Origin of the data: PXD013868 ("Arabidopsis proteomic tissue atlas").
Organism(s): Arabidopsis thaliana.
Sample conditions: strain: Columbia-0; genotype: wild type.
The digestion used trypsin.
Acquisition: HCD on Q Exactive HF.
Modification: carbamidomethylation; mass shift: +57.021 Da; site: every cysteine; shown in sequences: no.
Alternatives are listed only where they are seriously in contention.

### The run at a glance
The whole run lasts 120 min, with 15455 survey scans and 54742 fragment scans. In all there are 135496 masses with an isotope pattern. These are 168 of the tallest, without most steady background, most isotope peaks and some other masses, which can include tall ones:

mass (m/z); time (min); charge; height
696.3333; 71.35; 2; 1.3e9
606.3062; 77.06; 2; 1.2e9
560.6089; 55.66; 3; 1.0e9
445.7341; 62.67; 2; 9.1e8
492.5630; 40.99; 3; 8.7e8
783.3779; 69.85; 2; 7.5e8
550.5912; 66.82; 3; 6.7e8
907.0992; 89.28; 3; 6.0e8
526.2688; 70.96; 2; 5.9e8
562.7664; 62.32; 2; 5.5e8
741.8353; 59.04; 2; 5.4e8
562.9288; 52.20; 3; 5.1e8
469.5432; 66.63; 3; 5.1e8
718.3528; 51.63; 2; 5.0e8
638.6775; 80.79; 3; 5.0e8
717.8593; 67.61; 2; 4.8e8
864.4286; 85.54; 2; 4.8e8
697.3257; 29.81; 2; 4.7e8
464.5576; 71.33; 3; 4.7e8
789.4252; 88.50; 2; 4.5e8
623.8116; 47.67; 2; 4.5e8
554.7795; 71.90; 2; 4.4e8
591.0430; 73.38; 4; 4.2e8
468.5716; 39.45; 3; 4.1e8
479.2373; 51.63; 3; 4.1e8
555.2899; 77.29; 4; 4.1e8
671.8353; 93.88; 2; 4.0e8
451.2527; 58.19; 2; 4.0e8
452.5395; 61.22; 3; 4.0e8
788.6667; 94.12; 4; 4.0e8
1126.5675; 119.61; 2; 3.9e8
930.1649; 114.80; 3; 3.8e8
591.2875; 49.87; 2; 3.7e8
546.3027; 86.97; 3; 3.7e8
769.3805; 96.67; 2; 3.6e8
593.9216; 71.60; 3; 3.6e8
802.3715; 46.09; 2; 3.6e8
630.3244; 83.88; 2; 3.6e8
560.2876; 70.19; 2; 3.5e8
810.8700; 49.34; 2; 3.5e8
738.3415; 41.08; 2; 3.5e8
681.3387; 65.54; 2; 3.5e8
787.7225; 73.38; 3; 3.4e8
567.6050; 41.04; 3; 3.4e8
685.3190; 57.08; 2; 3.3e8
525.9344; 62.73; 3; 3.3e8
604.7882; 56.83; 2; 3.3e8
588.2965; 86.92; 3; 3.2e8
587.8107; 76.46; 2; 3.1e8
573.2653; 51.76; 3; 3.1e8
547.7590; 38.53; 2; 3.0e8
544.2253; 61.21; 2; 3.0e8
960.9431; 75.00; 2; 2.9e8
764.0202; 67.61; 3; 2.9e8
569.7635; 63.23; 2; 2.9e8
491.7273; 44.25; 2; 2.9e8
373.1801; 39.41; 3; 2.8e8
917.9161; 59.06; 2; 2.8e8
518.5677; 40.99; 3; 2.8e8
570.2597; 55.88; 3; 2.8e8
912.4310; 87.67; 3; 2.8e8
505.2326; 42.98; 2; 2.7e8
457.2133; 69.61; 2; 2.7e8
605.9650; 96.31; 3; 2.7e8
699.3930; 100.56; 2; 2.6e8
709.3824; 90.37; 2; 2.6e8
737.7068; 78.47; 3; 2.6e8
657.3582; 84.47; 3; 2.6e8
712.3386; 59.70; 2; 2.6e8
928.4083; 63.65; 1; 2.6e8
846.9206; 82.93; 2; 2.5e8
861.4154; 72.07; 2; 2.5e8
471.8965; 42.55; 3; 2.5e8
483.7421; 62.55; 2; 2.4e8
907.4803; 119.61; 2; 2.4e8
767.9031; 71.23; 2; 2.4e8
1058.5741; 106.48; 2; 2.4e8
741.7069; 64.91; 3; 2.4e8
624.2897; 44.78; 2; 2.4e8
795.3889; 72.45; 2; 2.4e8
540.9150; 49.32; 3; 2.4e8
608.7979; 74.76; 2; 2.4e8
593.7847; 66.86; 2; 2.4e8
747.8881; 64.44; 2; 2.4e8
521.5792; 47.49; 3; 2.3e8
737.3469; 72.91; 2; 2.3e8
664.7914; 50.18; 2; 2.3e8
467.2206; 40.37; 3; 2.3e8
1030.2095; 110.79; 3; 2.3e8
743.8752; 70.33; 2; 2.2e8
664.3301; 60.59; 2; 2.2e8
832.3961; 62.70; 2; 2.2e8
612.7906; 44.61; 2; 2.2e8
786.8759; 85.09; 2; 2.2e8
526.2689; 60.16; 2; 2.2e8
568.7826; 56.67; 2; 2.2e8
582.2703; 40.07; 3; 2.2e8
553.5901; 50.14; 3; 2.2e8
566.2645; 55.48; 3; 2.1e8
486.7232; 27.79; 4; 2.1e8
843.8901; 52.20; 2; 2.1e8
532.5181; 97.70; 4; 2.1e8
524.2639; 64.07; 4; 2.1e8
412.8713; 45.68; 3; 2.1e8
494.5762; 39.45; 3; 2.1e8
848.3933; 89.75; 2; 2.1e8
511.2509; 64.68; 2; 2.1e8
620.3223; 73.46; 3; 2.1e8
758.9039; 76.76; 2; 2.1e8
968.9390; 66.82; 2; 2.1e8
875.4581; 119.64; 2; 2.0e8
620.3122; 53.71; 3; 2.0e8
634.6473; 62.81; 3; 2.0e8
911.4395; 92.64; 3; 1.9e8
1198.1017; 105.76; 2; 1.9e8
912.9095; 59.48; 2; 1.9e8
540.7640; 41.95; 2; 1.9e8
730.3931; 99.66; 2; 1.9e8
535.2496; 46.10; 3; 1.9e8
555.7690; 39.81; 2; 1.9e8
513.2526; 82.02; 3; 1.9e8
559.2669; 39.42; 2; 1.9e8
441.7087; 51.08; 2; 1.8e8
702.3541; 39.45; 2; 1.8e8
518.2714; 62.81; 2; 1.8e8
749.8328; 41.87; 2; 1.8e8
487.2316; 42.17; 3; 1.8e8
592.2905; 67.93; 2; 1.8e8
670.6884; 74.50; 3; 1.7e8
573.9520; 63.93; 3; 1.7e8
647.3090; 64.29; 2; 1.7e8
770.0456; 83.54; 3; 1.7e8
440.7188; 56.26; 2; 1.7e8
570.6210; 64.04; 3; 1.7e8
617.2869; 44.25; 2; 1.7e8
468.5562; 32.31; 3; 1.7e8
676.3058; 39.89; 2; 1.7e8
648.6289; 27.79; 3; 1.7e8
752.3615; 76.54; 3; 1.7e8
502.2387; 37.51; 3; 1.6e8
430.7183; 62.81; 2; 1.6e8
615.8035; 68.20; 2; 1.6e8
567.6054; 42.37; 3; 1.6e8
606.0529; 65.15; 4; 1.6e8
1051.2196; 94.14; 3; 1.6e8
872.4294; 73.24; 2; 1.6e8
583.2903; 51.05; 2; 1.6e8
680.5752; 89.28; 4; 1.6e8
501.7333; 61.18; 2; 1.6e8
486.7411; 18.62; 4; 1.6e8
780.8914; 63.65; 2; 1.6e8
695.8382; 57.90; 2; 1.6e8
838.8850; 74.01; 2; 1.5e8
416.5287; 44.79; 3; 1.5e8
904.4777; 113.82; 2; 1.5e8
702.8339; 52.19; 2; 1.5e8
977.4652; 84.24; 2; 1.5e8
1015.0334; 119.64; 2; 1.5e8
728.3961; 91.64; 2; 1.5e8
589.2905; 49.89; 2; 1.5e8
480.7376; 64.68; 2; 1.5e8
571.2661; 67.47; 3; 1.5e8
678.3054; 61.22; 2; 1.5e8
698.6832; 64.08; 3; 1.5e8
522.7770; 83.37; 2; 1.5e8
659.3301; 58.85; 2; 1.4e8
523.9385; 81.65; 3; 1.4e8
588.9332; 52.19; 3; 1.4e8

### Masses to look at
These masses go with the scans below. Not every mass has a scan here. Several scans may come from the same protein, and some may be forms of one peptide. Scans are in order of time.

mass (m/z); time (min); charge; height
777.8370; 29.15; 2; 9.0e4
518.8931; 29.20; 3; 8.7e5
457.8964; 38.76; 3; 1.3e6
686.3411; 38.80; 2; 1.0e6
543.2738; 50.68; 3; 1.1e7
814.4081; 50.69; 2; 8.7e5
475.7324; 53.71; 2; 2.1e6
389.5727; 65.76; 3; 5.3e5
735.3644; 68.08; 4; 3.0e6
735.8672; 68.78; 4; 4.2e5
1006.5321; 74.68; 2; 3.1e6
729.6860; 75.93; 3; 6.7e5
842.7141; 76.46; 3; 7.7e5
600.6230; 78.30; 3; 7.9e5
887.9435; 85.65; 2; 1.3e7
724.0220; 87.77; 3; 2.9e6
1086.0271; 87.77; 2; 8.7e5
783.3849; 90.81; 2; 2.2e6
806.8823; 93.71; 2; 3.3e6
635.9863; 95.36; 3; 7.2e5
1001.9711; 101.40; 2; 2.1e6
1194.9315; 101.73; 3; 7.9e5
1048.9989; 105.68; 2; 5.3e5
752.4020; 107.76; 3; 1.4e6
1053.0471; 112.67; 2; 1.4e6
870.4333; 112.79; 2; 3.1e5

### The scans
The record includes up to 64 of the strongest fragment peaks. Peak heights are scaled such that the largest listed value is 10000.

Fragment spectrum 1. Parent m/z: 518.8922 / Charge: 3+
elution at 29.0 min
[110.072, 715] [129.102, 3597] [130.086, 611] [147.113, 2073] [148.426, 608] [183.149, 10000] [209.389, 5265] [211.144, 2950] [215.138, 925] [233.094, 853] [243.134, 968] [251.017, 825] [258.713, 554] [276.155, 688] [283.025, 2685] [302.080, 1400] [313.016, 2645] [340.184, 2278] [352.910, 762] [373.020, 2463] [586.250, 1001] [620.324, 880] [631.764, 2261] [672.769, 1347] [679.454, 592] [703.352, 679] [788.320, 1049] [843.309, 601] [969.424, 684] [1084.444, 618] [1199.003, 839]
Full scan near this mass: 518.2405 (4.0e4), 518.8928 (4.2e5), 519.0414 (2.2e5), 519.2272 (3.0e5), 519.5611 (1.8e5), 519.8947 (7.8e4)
Peak assignments: 147.113: y1 +K, 276.155: y2 +E, 620.324: y5 +TDK, 969.424: y8 +SDM(ox), 1084.444: y9 +D, 672.769: y11^2+ +EM, 211.144: b2 +PI, 340.184: b3 +E, 586.250: b5 +MD, 788.320: b7 +SD, 129.102: y1-H2O, 130.086: y1-NH3, 183.149: a2, 215.138: int IE-CO, 243.134: int IE
Candidate: PIEMDSDM(ox)TDKEK
Reliability: 98%
Runners-up: none found

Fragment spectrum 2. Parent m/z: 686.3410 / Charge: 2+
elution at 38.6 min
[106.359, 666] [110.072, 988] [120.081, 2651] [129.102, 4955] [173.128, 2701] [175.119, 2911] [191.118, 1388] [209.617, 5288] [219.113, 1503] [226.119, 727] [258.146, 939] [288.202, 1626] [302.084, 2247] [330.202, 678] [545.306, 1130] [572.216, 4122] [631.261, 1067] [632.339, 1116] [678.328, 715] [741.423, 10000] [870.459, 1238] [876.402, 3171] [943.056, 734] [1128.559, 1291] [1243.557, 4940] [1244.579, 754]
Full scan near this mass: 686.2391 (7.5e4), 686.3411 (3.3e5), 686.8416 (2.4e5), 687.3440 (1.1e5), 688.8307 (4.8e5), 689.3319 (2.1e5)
Peak assignments: 175.119: y1 +R, 288.202: y2 +L, 545.306: y4 +QE, 741.423: y6 +PV, 870.459: y7 +E, 1128.559: y9 +EE, 1243.557: y10 +D, 631.261: b5, 226.119: b2-H2O
Candidate: KDEEEPVQELR
Reliability: 99%
Runners-up: none found

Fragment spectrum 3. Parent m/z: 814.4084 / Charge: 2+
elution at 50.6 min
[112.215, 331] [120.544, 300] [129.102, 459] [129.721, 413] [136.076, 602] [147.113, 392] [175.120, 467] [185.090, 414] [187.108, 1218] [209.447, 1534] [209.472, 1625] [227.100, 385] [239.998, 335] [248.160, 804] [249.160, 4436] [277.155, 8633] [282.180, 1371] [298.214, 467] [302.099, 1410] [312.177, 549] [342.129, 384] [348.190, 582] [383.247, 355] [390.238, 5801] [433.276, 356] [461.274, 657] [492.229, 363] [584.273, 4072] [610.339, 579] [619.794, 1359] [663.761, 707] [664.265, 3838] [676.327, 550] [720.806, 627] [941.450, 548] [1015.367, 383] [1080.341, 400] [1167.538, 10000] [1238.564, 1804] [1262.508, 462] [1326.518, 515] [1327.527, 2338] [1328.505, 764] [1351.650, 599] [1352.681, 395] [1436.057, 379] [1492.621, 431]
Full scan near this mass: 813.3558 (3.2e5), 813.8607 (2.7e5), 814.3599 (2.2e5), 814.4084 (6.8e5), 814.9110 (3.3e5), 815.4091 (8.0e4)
Peak assignments: 175.120: y1 +R, 312.177: y2 +H, 610.339: y5 +AQV, 941.450: y8 +DSE, 1167.538: y10 +PE, 584.273: y10^2+, 1238.564: y11 +A, 619.794: y11^2+, 1351.650: y12 +L, 676.327: y12^2+, 277.155: b2 +IY, 390.238: b3 +L, 461.274: b4 +A, 249.160: a2, 227.100: int PE, 282.180: int LAP, 342.129: int PED, 348.190: int YLA, 136.076: Imm-Y
Candidate: IYLAPEDSEAQVHR
Reliability: 99%
Runners-up: none found

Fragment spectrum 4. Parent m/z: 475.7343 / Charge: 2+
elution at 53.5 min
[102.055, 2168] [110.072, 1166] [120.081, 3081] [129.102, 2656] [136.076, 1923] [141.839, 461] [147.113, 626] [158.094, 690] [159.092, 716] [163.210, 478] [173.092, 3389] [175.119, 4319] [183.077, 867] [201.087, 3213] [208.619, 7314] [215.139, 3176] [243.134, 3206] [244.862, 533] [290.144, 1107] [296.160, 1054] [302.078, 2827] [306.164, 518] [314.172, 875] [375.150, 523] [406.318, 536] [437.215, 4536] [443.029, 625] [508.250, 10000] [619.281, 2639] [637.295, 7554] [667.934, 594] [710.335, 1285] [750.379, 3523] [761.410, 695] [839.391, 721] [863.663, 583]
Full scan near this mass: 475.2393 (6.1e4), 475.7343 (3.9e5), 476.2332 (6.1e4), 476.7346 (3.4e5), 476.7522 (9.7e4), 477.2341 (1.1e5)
Peak assignments: 175.119: y1 +R, 290.144: y2 +D, 437.215: y3 +F, 508.250: y4 +A, 637.295: y5 +E, 750.379: y6 +L, 201.087: b2 +EA, 314.172: b3 +L, 158.094: y1-NH3, 619.281: y5-H2O, 183.077: b2-H2O, 296.160: b3-H2O, 102.055: a1, 173.092: a2, 215.139: int LE-CO, 243.134: int LE, 120.081: Imm-F
Candidate: EALEAFDR
Reliability: 99%
Runners-up: none found

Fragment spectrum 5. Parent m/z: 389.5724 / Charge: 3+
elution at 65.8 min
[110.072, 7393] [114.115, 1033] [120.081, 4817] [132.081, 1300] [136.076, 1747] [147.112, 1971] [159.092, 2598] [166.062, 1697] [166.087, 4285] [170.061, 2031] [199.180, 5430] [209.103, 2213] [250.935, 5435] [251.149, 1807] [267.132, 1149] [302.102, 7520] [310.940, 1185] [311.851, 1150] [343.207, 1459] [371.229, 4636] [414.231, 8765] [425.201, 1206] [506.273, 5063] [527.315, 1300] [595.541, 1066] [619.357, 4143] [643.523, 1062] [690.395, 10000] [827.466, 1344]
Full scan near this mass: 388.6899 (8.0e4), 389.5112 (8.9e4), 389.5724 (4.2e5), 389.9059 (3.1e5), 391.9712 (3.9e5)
Peak assignments: 343.207: y3 +APR, 506.273: y4 +Y, 619.357: y5 +L, 690.395: y6 +A, 414.231: y7^2+ +H, 527.315: y9^2+ +LI, 199.180: a2, 209.103: int HA, 251.149: int IH, 110.072: Imm-H, 136.076: Imm-Y
Candidate: ILIHALYAPR
Reliability: 99%
Runners-up: none found

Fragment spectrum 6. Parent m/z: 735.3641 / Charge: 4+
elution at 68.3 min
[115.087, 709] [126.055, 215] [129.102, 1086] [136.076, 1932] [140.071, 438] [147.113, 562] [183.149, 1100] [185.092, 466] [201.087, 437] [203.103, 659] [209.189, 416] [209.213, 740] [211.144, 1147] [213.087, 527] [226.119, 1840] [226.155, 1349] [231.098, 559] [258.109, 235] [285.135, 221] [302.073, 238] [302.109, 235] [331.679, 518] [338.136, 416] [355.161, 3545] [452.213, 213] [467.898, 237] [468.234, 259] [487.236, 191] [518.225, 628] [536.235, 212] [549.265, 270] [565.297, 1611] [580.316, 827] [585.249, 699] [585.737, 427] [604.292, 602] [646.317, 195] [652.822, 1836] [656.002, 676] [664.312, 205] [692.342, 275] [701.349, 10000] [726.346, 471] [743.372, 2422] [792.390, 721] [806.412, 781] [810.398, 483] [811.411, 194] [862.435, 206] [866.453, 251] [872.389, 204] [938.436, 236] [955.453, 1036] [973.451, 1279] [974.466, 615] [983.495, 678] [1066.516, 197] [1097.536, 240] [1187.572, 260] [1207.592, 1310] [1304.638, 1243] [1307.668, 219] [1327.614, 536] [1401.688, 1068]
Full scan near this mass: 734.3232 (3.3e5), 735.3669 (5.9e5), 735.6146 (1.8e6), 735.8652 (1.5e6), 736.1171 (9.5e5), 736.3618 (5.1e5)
Peak assignments: 147.113: y1 +K, 866.453: y7, 1207.592: y10 +PED, 604.292: y10^2+, 1304.638: y11 +P, 652.822: y11^2+, 1401.688: y12 +P, 701.349: y12^2+, 467.898: y12^3+, 806.412: y14^2+ +PL, 983.495: y17^2+ +PQE, 656.002: y17^3+, 231.098: b2 +ET, 810.398: b7, 973.451: b8 +Y, 487.236: b8^2+, 1327.614: b11 +PQE, 664.312: b11^2+, 129.102: y1-H2O, 692.342: y12-H2O^2+, 862.435: y15-NH3^2+, 213.087: b2-H2O, 792.390: b7-H2O, 955.453: b8-H2O, 203.103: a2, 183.149: int PL-CO, 211.144: int PL, 226.119: int PQ, 226.155: int PK, 258.109: int EQ, 355.161: int PEQ, 452.213: int PQEP, 518.225: int PEQY, 536.235: int PPPED, 565.297: int PQEPL, 743.372: int PKPEQY, 136.076: Imm-Y, 468.234: y12^3+ M+1
Candidate: ETPKPEQYPQEPLPPPEDSDEIFKK
Reliability: 90%
Runners-up: none found

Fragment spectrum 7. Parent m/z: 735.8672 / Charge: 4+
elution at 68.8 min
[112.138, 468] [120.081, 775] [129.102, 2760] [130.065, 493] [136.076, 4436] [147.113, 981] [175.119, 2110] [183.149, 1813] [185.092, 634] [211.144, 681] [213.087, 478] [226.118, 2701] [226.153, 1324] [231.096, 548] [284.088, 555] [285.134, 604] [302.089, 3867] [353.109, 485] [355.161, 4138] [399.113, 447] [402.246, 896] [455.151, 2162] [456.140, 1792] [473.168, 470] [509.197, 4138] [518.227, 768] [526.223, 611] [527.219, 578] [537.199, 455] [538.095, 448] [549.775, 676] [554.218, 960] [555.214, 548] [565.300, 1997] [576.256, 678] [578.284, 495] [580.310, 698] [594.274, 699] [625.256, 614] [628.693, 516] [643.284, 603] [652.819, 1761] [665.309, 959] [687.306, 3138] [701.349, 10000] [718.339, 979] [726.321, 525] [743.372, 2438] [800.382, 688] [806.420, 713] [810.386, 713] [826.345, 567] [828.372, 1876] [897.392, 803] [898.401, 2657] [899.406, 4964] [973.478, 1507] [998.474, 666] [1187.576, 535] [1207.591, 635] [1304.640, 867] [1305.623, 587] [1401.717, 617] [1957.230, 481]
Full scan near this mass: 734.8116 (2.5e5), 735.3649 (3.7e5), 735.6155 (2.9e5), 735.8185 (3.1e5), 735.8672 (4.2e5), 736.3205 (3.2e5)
Peak assignments: 147.113: y1 +K, 1207.591: y10, 1304.640: y11 +P, 652.819: y11^2+, 1401.717: y12 +P, 701.349: y12^2+, 806.420: y14^2+ +PL, 231.096: b2 +ET, 810.386: b7, 973.478: b8 +Y, 129.102: y1-H2O, 213.087: b2-H2O, 665.309: b6-NH3, 355.161: int PEQ, 518.227: int PEQY, 565.300: int PQEPL, 580.310: int PKPEQ, 743.372: int PKPEQY, 120.081: Imm-F, 136.076: Imm-Y
Candidate: ETPKPEQYPQEPLPPPEDSDEIFKK via the M+2 peak
Reliability: 90%
Runners-up: none found

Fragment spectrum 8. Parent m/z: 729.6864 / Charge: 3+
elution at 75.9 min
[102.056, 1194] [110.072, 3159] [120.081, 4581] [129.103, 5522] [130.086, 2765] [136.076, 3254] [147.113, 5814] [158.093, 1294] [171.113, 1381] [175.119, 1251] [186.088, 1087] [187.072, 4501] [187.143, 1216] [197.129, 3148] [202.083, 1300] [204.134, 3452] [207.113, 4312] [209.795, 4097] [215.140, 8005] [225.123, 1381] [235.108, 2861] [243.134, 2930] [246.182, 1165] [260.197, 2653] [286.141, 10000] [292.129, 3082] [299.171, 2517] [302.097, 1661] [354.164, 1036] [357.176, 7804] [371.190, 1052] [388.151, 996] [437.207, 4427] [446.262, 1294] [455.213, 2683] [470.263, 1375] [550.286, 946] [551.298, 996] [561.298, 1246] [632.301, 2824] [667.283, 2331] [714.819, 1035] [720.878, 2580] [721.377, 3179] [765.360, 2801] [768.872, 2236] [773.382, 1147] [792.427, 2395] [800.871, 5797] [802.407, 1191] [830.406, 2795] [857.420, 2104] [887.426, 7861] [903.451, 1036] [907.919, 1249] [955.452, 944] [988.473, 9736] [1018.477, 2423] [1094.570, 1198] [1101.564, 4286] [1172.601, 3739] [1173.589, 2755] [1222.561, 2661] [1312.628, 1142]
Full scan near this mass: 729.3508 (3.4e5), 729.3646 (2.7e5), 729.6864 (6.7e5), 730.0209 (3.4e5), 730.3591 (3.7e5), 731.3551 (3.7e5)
Peak assignments: 147.113: y1 +K, 204.134: y2 +G, 446.262: y4 +LE, 561.298: y5 +D, 714.819: y12^2+, 765.360: y13^2+ +T, 800.871: y14^2+ +A, 857.420: y15^2+ +L, 907.919: y16^2+ +T, 243.134: b2 +EL, 129.103: y1-H2O, 130.086: y1-NH3, 768.872: y14-CH4SO^2+, 225.123: b2-H2O, 354.164: b3-H2O, 455.213: b4-H2O, 102.056: a1, 215.140: a2, 120.081: Imm-F
Candidate: ELETLATCGM(ox)FEKVDLEGK via the M+1 peak
Reliability: 99%
Runners-up: none found

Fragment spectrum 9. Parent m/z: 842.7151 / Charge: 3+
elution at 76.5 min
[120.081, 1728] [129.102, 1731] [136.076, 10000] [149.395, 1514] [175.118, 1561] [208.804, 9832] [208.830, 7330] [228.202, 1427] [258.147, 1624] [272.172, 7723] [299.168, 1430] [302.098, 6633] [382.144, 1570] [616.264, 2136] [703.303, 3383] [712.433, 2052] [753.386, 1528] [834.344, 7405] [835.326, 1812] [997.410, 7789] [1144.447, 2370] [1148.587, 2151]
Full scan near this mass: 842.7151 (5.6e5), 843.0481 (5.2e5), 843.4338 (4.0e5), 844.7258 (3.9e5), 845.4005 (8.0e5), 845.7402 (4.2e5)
Peak assignments: 175.118: y1 +R, 272.172: y2 +P, 616.264: y5 +DDN, 703.303: y6 +S, 834.344: y7 +M, 997.410: y8 +Y, 1144.447: y9 +M(ox), 712.433: b7, 1148.587: b11, 258.147: int GSI, 382.144: int YAM(ox), 136.076: Imm-Y
Candidate: KNGSIIVYDSAYAM(ox)YMSDDNPR
Reliability: 90%
Runners-up: none found

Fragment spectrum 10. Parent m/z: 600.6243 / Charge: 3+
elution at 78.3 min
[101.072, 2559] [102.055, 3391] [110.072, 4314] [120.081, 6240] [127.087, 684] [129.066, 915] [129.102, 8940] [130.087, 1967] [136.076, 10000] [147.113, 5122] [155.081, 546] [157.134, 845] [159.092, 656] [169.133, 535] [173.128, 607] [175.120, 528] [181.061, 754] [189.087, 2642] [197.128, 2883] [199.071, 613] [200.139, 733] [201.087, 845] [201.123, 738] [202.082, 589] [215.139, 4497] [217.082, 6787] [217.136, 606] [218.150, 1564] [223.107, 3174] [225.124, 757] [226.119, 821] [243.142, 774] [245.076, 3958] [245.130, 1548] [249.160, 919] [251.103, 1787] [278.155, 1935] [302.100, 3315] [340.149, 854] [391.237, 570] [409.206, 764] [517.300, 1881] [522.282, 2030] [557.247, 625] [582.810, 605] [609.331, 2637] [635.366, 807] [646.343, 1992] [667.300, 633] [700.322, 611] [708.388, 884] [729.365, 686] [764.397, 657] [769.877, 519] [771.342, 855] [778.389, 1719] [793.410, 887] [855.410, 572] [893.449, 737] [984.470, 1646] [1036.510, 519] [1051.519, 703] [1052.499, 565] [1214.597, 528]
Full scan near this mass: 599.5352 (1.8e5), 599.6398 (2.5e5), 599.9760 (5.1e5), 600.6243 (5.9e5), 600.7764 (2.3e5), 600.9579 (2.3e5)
Peak assignments: 147.113: y1 +K, 278.155: y2 +M, 391.237: y3 +I, 522.282: y4 +M, 635.366: y5 +L, 764.397: y6 +E, 893.449: y7 +E, 1051.519: y9 +SA, 1214.597: y10 +Y, 778.389: y13^2+ +VNK, 245.076: b2 +DE, 129.102: y1-H2O, 130.087: y1-NH3, 769.877: y13-NH3^2+, 217.082: a2, 102.055: Imm-E, 136.076: Imm-Y
Candidate: DEVNKYSAEELMIMK
Reliability: 99%
Runners-up: none found

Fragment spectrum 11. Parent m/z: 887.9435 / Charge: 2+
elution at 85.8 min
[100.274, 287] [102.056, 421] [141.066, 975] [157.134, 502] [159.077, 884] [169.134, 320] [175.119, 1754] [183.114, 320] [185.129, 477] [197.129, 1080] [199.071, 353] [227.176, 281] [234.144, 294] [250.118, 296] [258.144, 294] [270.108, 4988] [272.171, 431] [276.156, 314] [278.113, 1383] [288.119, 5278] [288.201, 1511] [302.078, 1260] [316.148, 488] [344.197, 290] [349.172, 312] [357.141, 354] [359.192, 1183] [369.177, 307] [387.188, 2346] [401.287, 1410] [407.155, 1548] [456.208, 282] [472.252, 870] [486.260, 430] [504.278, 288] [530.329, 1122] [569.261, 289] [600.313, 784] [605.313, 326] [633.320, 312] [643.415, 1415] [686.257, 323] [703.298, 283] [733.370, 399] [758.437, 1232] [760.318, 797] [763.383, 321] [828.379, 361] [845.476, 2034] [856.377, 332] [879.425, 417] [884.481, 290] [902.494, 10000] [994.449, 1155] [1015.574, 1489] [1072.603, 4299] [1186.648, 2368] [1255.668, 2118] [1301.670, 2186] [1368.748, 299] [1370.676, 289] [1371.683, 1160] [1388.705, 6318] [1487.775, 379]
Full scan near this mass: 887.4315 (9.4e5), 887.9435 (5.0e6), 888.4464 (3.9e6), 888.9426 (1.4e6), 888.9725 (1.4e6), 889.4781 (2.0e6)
Peak assignments: 175.119: y1 +R, 288.201: y2 +L, 401.287: y3 +L, 530.329: y4 +E, 643.415: y5 +I, 758.437: y6 +D, 845.476: y7 +S, 902.494: y8 +G, 1015.574: y9 +I, 1072.603: y10 +G, 1186.648: y11 +N, 1301.670: y12 +D, 1388.705: y13 +S, 1487.775: y14 +V, 159.077: b2 +AS, 288.119: b3 +E, 387.188: b4 +V, 760.318: b8, 884.481: y8-H2O, 1371.683: y13-NH3, 141.066: b2-H2O, 270.108: b3-H2O, 369.177: b4-H2O, 456.208: b5-H2O, 686.257: b7-NH3, 856.377: b9-NH3, 359.192: a4, 879.425: precursor-NH3^2+, 227.176: int LL, 258.144: int IGS, 316.148: int SEV, 102.056: Imm-E
Candidate: ASEVSDNGIGSDIELLR
Reliability: 99%
Runners-up: none found

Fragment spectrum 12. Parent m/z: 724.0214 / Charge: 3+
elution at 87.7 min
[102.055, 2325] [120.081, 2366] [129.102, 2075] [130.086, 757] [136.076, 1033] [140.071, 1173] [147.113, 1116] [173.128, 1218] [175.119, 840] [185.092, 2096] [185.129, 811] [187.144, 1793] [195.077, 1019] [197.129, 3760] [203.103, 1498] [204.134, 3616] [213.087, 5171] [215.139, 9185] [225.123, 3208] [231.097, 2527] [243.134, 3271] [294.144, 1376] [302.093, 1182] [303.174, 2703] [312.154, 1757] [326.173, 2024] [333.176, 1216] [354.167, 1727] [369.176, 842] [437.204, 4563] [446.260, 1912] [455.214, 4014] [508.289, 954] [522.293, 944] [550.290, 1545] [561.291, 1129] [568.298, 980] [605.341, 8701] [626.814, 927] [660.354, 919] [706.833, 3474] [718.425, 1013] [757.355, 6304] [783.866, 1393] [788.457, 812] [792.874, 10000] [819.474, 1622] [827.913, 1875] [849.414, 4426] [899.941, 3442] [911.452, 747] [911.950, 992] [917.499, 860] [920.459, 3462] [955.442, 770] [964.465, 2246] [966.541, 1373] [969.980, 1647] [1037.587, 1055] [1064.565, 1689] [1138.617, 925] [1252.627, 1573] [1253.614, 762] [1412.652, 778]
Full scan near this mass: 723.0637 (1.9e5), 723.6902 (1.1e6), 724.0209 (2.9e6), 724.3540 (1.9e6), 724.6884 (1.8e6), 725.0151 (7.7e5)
Peak assignments: 147.113: y1 +K, 204.134: y2 +G, 333.176: y3 +E, 446.260: y4 +L, 561.291: y5 +D, 660.354: y6 +V, 788.457: y7 +K, 917.499: y8 +E, 1064.565: y9 +F, 1252.627: y11 +GM, 626.814: y11^2+, 1412.652: y12 +C, 706.833: y12^2+, 757.355: y13^2+ +T, 792.874: y14^2+ +A, 849.414: y15^2+ +L, 899.941: y16^2+ +T, 964.465: y17^2+ +E, 243.134: b2 +EL, 129.102: y1-H2O, 130.086: y1-NH3, 783.866: y14-H2O^2+, 955.442: y17-H2O^2+, 225.123: b2-H2O, 354.167: b3-H2O, 455.214: b4-H2O, 568.298: b5-H2O, 102.055: a1, 215.139: a2, 185.129: int LA, 120.081: Imm-F
Candidate: ELETLATCGMFEKVDLEGK
Reliability: 99%
Runners-up: none found
Probable second peptide in the scan: ETVGQYESHTAFTLPGLYR, charge 3, m/z 723.69; its peaks: 175.119: y1, 231.097: b2, 508.289: y4, 605.341: y5, 718.425: y6, 819.474: y7, 966.541: y8

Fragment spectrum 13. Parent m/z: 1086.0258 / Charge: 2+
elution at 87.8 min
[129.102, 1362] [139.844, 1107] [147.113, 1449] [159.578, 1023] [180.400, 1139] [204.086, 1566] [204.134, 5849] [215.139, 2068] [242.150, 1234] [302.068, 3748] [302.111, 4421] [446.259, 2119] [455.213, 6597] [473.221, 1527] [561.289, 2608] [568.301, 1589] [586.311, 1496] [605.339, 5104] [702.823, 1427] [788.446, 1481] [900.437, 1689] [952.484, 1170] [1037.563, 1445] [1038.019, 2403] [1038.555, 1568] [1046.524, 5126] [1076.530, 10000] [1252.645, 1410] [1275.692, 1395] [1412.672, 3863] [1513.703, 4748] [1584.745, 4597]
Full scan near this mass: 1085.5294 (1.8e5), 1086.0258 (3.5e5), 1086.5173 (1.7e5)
Peak assignments: 147.113: y1 +K, 204.134: y2 +G, 446.259: y4 +LE, 561.289: y5 +D, 788.446: y7 +KV, 1252.645: y11, 1412.672: y12 +C, 1513.703: y13 +T, 1584.745: y14 +A, 473.221: b4, 586.311: b5 +L, 129.102: y1-H2O, 455.213: b4-H2O, 568.301: b5-H2O, 215.139: a2, 1076.530: precursor-H2O^2+
Candidate: ELETLATCGMFEKVDLEGK via the M+1 peak
Reliability: 99%
Runners-up: none found

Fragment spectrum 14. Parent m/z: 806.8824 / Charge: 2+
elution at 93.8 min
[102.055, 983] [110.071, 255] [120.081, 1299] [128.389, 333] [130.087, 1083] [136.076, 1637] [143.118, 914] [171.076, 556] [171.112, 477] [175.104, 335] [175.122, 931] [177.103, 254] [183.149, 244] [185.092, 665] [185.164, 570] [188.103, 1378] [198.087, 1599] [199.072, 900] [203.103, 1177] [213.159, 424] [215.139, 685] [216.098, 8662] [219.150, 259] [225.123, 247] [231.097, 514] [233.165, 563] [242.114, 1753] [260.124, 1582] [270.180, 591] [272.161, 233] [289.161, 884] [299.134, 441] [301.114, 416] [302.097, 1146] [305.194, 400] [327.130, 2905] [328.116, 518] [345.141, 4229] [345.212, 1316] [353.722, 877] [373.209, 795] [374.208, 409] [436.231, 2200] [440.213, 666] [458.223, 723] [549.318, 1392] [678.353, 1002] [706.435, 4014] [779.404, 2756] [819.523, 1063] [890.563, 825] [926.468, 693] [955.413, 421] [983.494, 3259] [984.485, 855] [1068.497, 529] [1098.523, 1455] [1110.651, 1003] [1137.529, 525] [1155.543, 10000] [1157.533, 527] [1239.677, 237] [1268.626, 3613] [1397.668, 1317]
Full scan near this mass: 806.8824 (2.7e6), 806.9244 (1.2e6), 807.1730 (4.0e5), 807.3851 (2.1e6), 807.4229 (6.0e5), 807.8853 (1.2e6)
Peak assignments: 175.122: y1 +R, 289.161: y2 +N, 436.231: y3 +F, 549.318: y4 +I, 678.353: y5 +E, 779.404: y6 +T, 926.468: y7 +F, 983.494: y8 +G, 1098.523: y9 +D, 1155.543: y10 +G, 1268.626: y11 +I, 1397.668: y12 +E, 216.098: b2 +NT, 345.141: b3 +E, 458.223: b4 +I, 1137.529: y10-H2O, 198.087: b2-H2O, 199.072: b2-NH3, 327.130: b3-H2O, 328.116: b3-NH3, 440.213: b4-H2O, 188.103: a2, 143.118: int IG-CO, 171.112: int IG, 203.103: int TE-CO, 231.097: int TE, 102.055: Imm-E, 120.081: Imm-F
Candidate: NTEIGDGFTEIFNR
Reliability: 99%
Runners-up: none found

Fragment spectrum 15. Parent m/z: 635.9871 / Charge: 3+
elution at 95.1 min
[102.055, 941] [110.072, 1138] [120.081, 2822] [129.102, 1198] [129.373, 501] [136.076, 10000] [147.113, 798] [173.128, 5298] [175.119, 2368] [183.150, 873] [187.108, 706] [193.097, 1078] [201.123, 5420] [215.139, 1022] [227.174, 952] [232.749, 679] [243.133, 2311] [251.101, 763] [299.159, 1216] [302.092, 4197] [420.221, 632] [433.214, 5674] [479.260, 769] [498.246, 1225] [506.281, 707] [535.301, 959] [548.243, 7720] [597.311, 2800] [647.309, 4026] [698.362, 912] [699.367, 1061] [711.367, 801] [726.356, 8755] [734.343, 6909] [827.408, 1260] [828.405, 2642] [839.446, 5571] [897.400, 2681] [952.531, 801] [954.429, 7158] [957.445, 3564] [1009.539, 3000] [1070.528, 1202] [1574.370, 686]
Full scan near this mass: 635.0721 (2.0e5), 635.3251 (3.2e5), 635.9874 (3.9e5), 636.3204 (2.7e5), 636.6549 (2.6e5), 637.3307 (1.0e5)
Peak assignments: 175.119: y1 +R, 433.214: y4 +GNS, 548.243: y5 +D, 647.309: y6 +V, 734.343: y7 +S, 897.400: y8 +Y, 954.429: y9 +G, 498.246: b4, 597.311: b5 +V, 299.159: b5^2+, 726.356: b6 +E, 839.446: b7 +L, 420.221: b7^2+, 952.531: b8 +L, 1009.539: b9 +G, 698.362: a6, 187.108: int SV, 215.139: int EL-CO, 227.174: int LL, 243.133: int EL, 251.101: int YS, 102.055: Imm-E, 110.072: Imm-H, 120.081: Imm-F, 136.076: Imm-Y
Candidate: HVNFVELLGYSVDGNSR
Reliability: 99%
Runners-up: none found

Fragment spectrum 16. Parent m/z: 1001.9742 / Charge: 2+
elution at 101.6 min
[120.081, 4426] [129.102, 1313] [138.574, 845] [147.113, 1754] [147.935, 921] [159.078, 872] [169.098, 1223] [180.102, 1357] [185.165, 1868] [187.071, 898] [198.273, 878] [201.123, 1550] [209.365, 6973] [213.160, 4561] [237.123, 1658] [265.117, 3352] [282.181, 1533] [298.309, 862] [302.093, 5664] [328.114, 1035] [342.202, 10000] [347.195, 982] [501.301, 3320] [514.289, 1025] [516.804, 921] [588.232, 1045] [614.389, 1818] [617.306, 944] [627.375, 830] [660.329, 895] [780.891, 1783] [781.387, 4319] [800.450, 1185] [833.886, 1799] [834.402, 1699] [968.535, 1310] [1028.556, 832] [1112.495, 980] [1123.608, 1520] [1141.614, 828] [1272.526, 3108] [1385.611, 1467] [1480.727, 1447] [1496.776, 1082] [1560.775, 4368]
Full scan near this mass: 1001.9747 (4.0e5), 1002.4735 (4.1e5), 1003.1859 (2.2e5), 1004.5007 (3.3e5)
Peak assignments: 147.113: y1 +K, 347.195: y3 +AE, 1112.495: y9, 1272.526: y10 +C, 1385.611: y11 +L, 265.117: b2 +TY, 129.102: y1-H2O, 237.123: a2, 282.181: int PAL, 120.081: Imm-F
Candidate: TYAPALLCFCDTLEAEK via the M+1 peak
Reliability: 50%
Runners-up: TYAPALLCFCESLEAEK via the M+1 peak (prob. 35%)
Another sequence also explains some of the peaks.

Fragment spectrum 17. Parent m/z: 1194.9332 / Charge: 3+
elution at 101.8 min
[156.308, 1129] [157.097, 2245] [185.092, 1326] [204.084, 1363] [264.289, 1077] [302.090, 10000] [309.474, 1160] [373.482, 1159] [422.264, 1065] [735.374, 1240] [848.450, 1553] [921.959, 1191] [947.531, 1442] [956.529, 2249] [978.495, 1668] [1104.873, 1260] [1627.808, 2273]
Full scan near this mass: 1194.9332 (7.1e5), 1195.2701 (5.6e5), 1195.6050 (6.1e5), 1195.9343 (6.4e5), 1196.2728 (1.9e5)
Peak assignments: 735.374: y7, 848.450: y8 +L, 947.531: y9 +V, 1627.808: y15, 185.092: b2 +SP, 921.959: b18^2+, 978.495: b19^2+ +L, 157.097: a2
Candidate: SPPPVLVLHGHYGGCVGDLPSYDAFVLGGPYSVR
Reliability: 60%
Runners-up: none found

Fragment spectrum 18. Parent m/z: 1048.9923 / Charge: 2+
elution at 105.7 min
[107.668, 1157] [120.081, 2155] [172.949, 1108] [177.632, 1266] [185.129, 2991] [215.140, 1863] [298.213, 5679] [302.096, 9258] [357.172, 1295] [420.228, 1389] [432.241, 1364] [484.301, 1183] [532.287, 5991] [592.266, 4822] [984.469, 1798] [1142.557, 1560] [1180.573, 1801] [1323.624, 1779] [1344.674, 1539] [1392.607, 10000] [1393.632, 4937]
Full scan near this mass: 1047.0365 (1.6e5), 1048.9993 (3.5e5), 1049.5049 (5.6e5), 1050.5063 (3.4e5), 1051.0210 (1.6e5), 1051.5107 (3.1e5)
Peak assignments: 592.266: y5, 1180.573: y11, 1392.607: y13 +PD, 185.129: b2 +AL, 298.213: b3 +L, 215.140: int TL, 120.081: Imm-F
Candidate: ALLMEFPDGMSTLVSDNEK
Reliability: 90%
Runners-up: none found

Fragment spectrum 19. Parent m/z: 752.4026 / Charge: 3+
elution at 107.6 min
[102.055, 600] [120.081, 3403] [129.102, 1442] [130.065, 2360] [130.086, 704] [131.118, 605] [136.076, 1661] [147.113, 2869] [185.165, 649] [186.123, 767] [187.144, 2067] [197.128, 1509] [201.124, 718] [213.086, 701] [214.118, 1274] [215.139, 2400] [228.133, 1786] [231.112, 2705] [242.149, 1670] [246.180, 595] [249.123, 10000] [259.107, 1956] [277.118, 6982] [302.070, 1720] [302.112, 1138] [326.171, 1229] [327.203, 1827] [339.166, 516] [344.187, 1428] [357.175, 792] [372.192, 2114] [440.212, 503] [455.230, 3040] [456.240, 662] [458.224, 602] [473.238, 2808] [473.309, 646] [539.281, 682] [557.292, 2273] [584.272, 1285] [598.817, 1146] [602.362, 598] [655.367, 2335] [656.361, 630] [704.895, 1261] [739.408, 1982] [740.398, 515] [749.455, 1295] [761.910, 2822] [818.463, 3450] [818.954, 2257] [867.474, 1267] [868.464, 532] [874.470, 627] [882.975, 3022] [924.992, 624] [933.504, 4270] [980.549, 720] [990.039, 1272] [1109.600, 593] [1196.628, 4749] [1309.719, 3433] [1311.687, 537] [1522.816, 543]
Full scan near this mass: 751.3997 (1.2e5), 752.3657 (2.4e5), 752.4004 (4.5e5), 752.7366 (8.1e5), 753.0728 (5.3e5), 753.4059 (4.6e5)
Peak assignments: 147.113: y1 +K, 246.180: y2 +V, 473.309: y4 +NL, 602.362: y5 +E, 739.408: y6 +H, 867.474: y7 +Q, 980.549: y8 +I, 1109.600: y9 +E, 1196.628: y10 +S, 598.817: y10^2+, 1309.719: y11 +I, 655.367: y11^2+, 704.895: y12^2+ +V, 1522.816: y13 +N, 761.910: y13^2+, 818.463: y14^2+ +I, 882.975: y15^2+ +E, 933.504: y16^2+ +T, 990.039: y17^2+ +L, 277.118: b2 +EF, 129.102: y1-H2O, 130.086: y1-NH3, 874.470: y15-NH3^2+, 924.992: y16-NH3^2+, 259.107: b2-H2O, 372.192: b3-H2O, 473.238: b4-H2O, 102.055: a1, 249.123: a2, 186.123: int NV-CO, 187.144: int LT-CO, 197.128: int LT-H2O, 201.124: int IS, 214.118: int NV, 215.139: int LT, 228.133: int IN, 242.149: int IQ, 327.203: int INV, 339.166: int EIN-H2O, 357.175: int EIN, 458.224: int TEIN, 120.081: Imm-F
Candidate: EFLTEINVISEIQHENLVK
Reliability: 99%
Runners-up: none found

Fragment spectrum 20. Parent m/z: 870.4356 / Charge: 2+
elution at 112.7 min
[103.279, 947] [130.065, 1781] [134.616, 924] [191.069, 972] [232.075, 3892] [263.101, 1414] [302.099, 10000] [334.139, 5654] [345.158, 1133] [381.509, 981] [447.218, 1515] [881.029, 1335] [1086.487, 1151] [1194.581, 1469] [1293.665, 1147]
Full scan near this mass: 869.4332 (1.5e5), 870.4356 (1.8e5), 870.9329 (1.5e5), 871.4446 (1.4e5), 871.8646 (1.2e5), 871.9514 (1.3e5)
Peak assignments: 1194.581: y10, 1293.665: y11 +V, 263.101: b2 +DF, 334.139: b3 +A, 447.218: b4 +L
Candidate: DFALVSSDM(ox)WLQALK
Reliability: 90%
Runners-up: none found

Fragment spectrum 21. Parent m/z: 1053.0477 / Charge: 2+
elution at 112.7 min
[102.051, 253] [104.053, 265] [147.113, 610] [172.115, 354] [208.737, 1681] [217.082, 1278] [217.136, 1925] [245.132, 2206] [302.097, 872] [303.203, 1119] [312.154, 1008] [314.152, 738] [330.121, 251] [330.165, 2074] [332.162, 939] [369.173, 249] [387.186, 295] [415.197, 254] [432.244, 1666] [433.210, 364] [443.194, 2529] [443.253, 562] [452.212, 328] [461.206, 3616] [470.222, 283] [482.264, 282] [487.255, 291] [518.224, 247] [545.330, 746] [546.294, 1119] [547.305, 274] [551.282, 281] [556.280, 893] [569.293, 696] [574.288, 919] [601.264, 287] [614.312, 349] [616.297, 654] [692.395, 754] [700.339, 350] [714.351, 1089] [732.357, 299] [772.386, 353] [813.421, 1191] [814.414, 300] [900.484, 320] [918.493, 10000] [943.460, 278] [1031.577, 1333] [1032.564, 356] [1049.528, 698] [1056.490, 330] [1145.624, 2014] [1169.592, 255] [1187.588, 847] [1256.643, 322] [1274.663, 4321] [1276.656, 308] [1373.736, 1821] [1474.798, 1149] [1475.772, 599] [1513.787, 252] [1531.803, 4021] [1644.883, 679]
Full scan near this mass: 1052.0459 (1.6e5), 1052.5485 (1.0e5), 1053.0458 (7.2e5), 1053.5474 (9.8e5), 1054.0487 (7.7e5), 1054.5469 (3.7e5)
Peak assignments: 147.113: y1 +K, 303.203: y3 +GV, 432.244: y4 +E, 545.330: y5 +I, 692.395: y6 +F, 918.493: y8 +PE, 1031.577: y9 +I, 1145.624: y10 +N, 1274.663: y11 +E, 1373.736: y12 +V, 1531.803: y14 +GT, 1644.883: y15 +I, 245.132: b2 +ML, 332.162: b3 +S, 461.206: b4 +E, 574.288: b5 +I, 732.357: b7 +GT, 1187.588: b11, 900.484: y8-H2O, 1256.643: y11-H2O, 1513.787: y14-H2O, 314.152: b3-H2O, 443.194: b4-H2O, 556.280: b5-H2O, 714.351: b7-H2O, 813.421: b8-H2O, 1056.490: b10-H2O, 1169.592: b11-H2O, 217.136: a2, 433.210: a4, 546.294: a5, 217.082: int SE, 312.154: int LSE-H2O, 330.165: int LSE, 387.186: int SEIG, 443.253: int LSEI, 487.255: int IPEF, 616.297: int PEFIE, 104.053: Imm-M
Candidate: MLSEIGTVENIPEFIEGVK
Reliability: 99%
Runners-up: none found

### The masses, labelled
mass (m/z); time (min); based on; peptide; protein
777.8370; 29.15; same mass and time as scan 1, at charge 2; PIEMDSDM(ox)TDKEK; TOC75-3
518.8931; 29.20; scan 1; PIEMDSDM(ox)TDKEK; TOC75-3
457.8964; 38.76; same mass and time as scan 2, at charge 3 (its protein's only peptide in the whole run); KDEEEPVQELR; AT4G01090 protein (Q9M155) (rests on one peptide)
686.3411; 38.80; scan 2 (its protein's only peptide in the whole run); KDEEEPVQELR; AT4G01090 protein (Q9M155) (rests on one peptide)
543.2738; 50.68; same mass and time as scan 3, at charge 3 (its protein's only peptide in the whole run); IYLAPEDSEAQVHR; hypothetical protein (A0A7G2ERR2) (rests on one peptide)
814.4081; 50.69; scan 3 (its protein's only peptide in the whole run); IYLAPEDSEAQVHR; hypothetical protein (A0A7G2ERR2) (rests on one peptide)
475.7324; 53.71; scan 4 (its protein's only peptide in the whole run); EALEAFDR; EMB2744 (rests on one peptide)
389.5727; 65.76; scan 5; ILIHALYAPR; Nucleoporin (A0A178UWW7)
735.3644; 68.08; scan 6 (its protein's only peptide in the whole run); ETPKPEQYPQEPLPPPEDSDEIFKK; At4g38150 (rests on one peptide)
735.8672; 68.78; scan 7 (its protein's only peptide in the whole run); ETPKPEQYPQEPLPPPEDSDEIFKK via the M+2 peak; At4g38150 (rests on one peptide)
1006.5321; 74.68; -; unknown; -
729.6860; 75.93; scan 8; ELETLATCGM(ox)FEKVDLEGK via the M+1 peak; TOC75-3
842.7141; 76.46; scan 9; KNGSIIVYDSAYAM(ox)YMSDDNPR; DAP
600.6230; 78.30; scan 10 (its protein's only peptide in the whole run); DEVNKYSAEELMIMK; At3g60360 (rests on one peptide)
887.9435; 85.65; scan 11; ASEVSDNGIGSDIELLR; PRORP3
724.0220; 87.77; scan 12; ELETLATCGMFEKVDLEGK; TOC75-3
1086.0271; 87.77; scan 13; ELETLATCGMFEKVDLEGK via the M+1 peak; TOC75-3
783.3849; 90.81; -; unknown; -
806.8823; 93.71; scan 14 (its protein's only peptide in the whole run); NTEIGDGFTEIFNR; Transducin/WD40 repeat-like superfamily protein (F4J6P6) (rests on one peptide)
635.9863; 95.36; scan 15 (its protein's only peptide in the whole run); HVNFVELLGYSVDGNSR; hypothetical protein (A0A384KH06) (rests on one peptide)
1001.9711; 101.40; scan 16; TYAPALLCFCDTLEAEK via the M+1 peak (uncertain); PRORP3, if the peptide is right
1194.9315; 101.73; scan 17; SPPPVLVLHGHYGGCVGDLPSYDAFVLGGPYSVR (uncertain); TOC75-3, if the peptide is right
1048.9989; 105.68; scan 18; ALLMEFPDGMSTLVSDNEK; Nucleoporin (A0A178UWW7)
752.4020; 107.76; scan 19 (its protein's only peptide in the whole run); EFLTEINVISEIQHENLVK; CRPK1 (rests on one peptide)
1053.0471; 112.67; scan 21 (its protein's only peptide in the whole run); MLSEIGTVENIPEFIEGVK; CSY3 (rests on one peptide)
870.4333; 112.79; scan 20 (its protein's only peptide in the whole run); DFALVSSDM(ox)WLQALK; UBP8 (rests on one peptide)

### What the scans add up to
- Scans 1, 8, 12 and 13: 2 peptides of Protein TOC75-3, chloroplastic (TOC75-3, Q9STE8). These scans cover residues 212-230 and 267-279 of its 818 residues. Scan 17 may belong here too.
- Scans 5 and 18: 2 peptides of Nucleoporin (AXX17_At4g44080, A0A178UWW7). These scans cover residues 149-158 and 1591-1609 of its 1968 residues.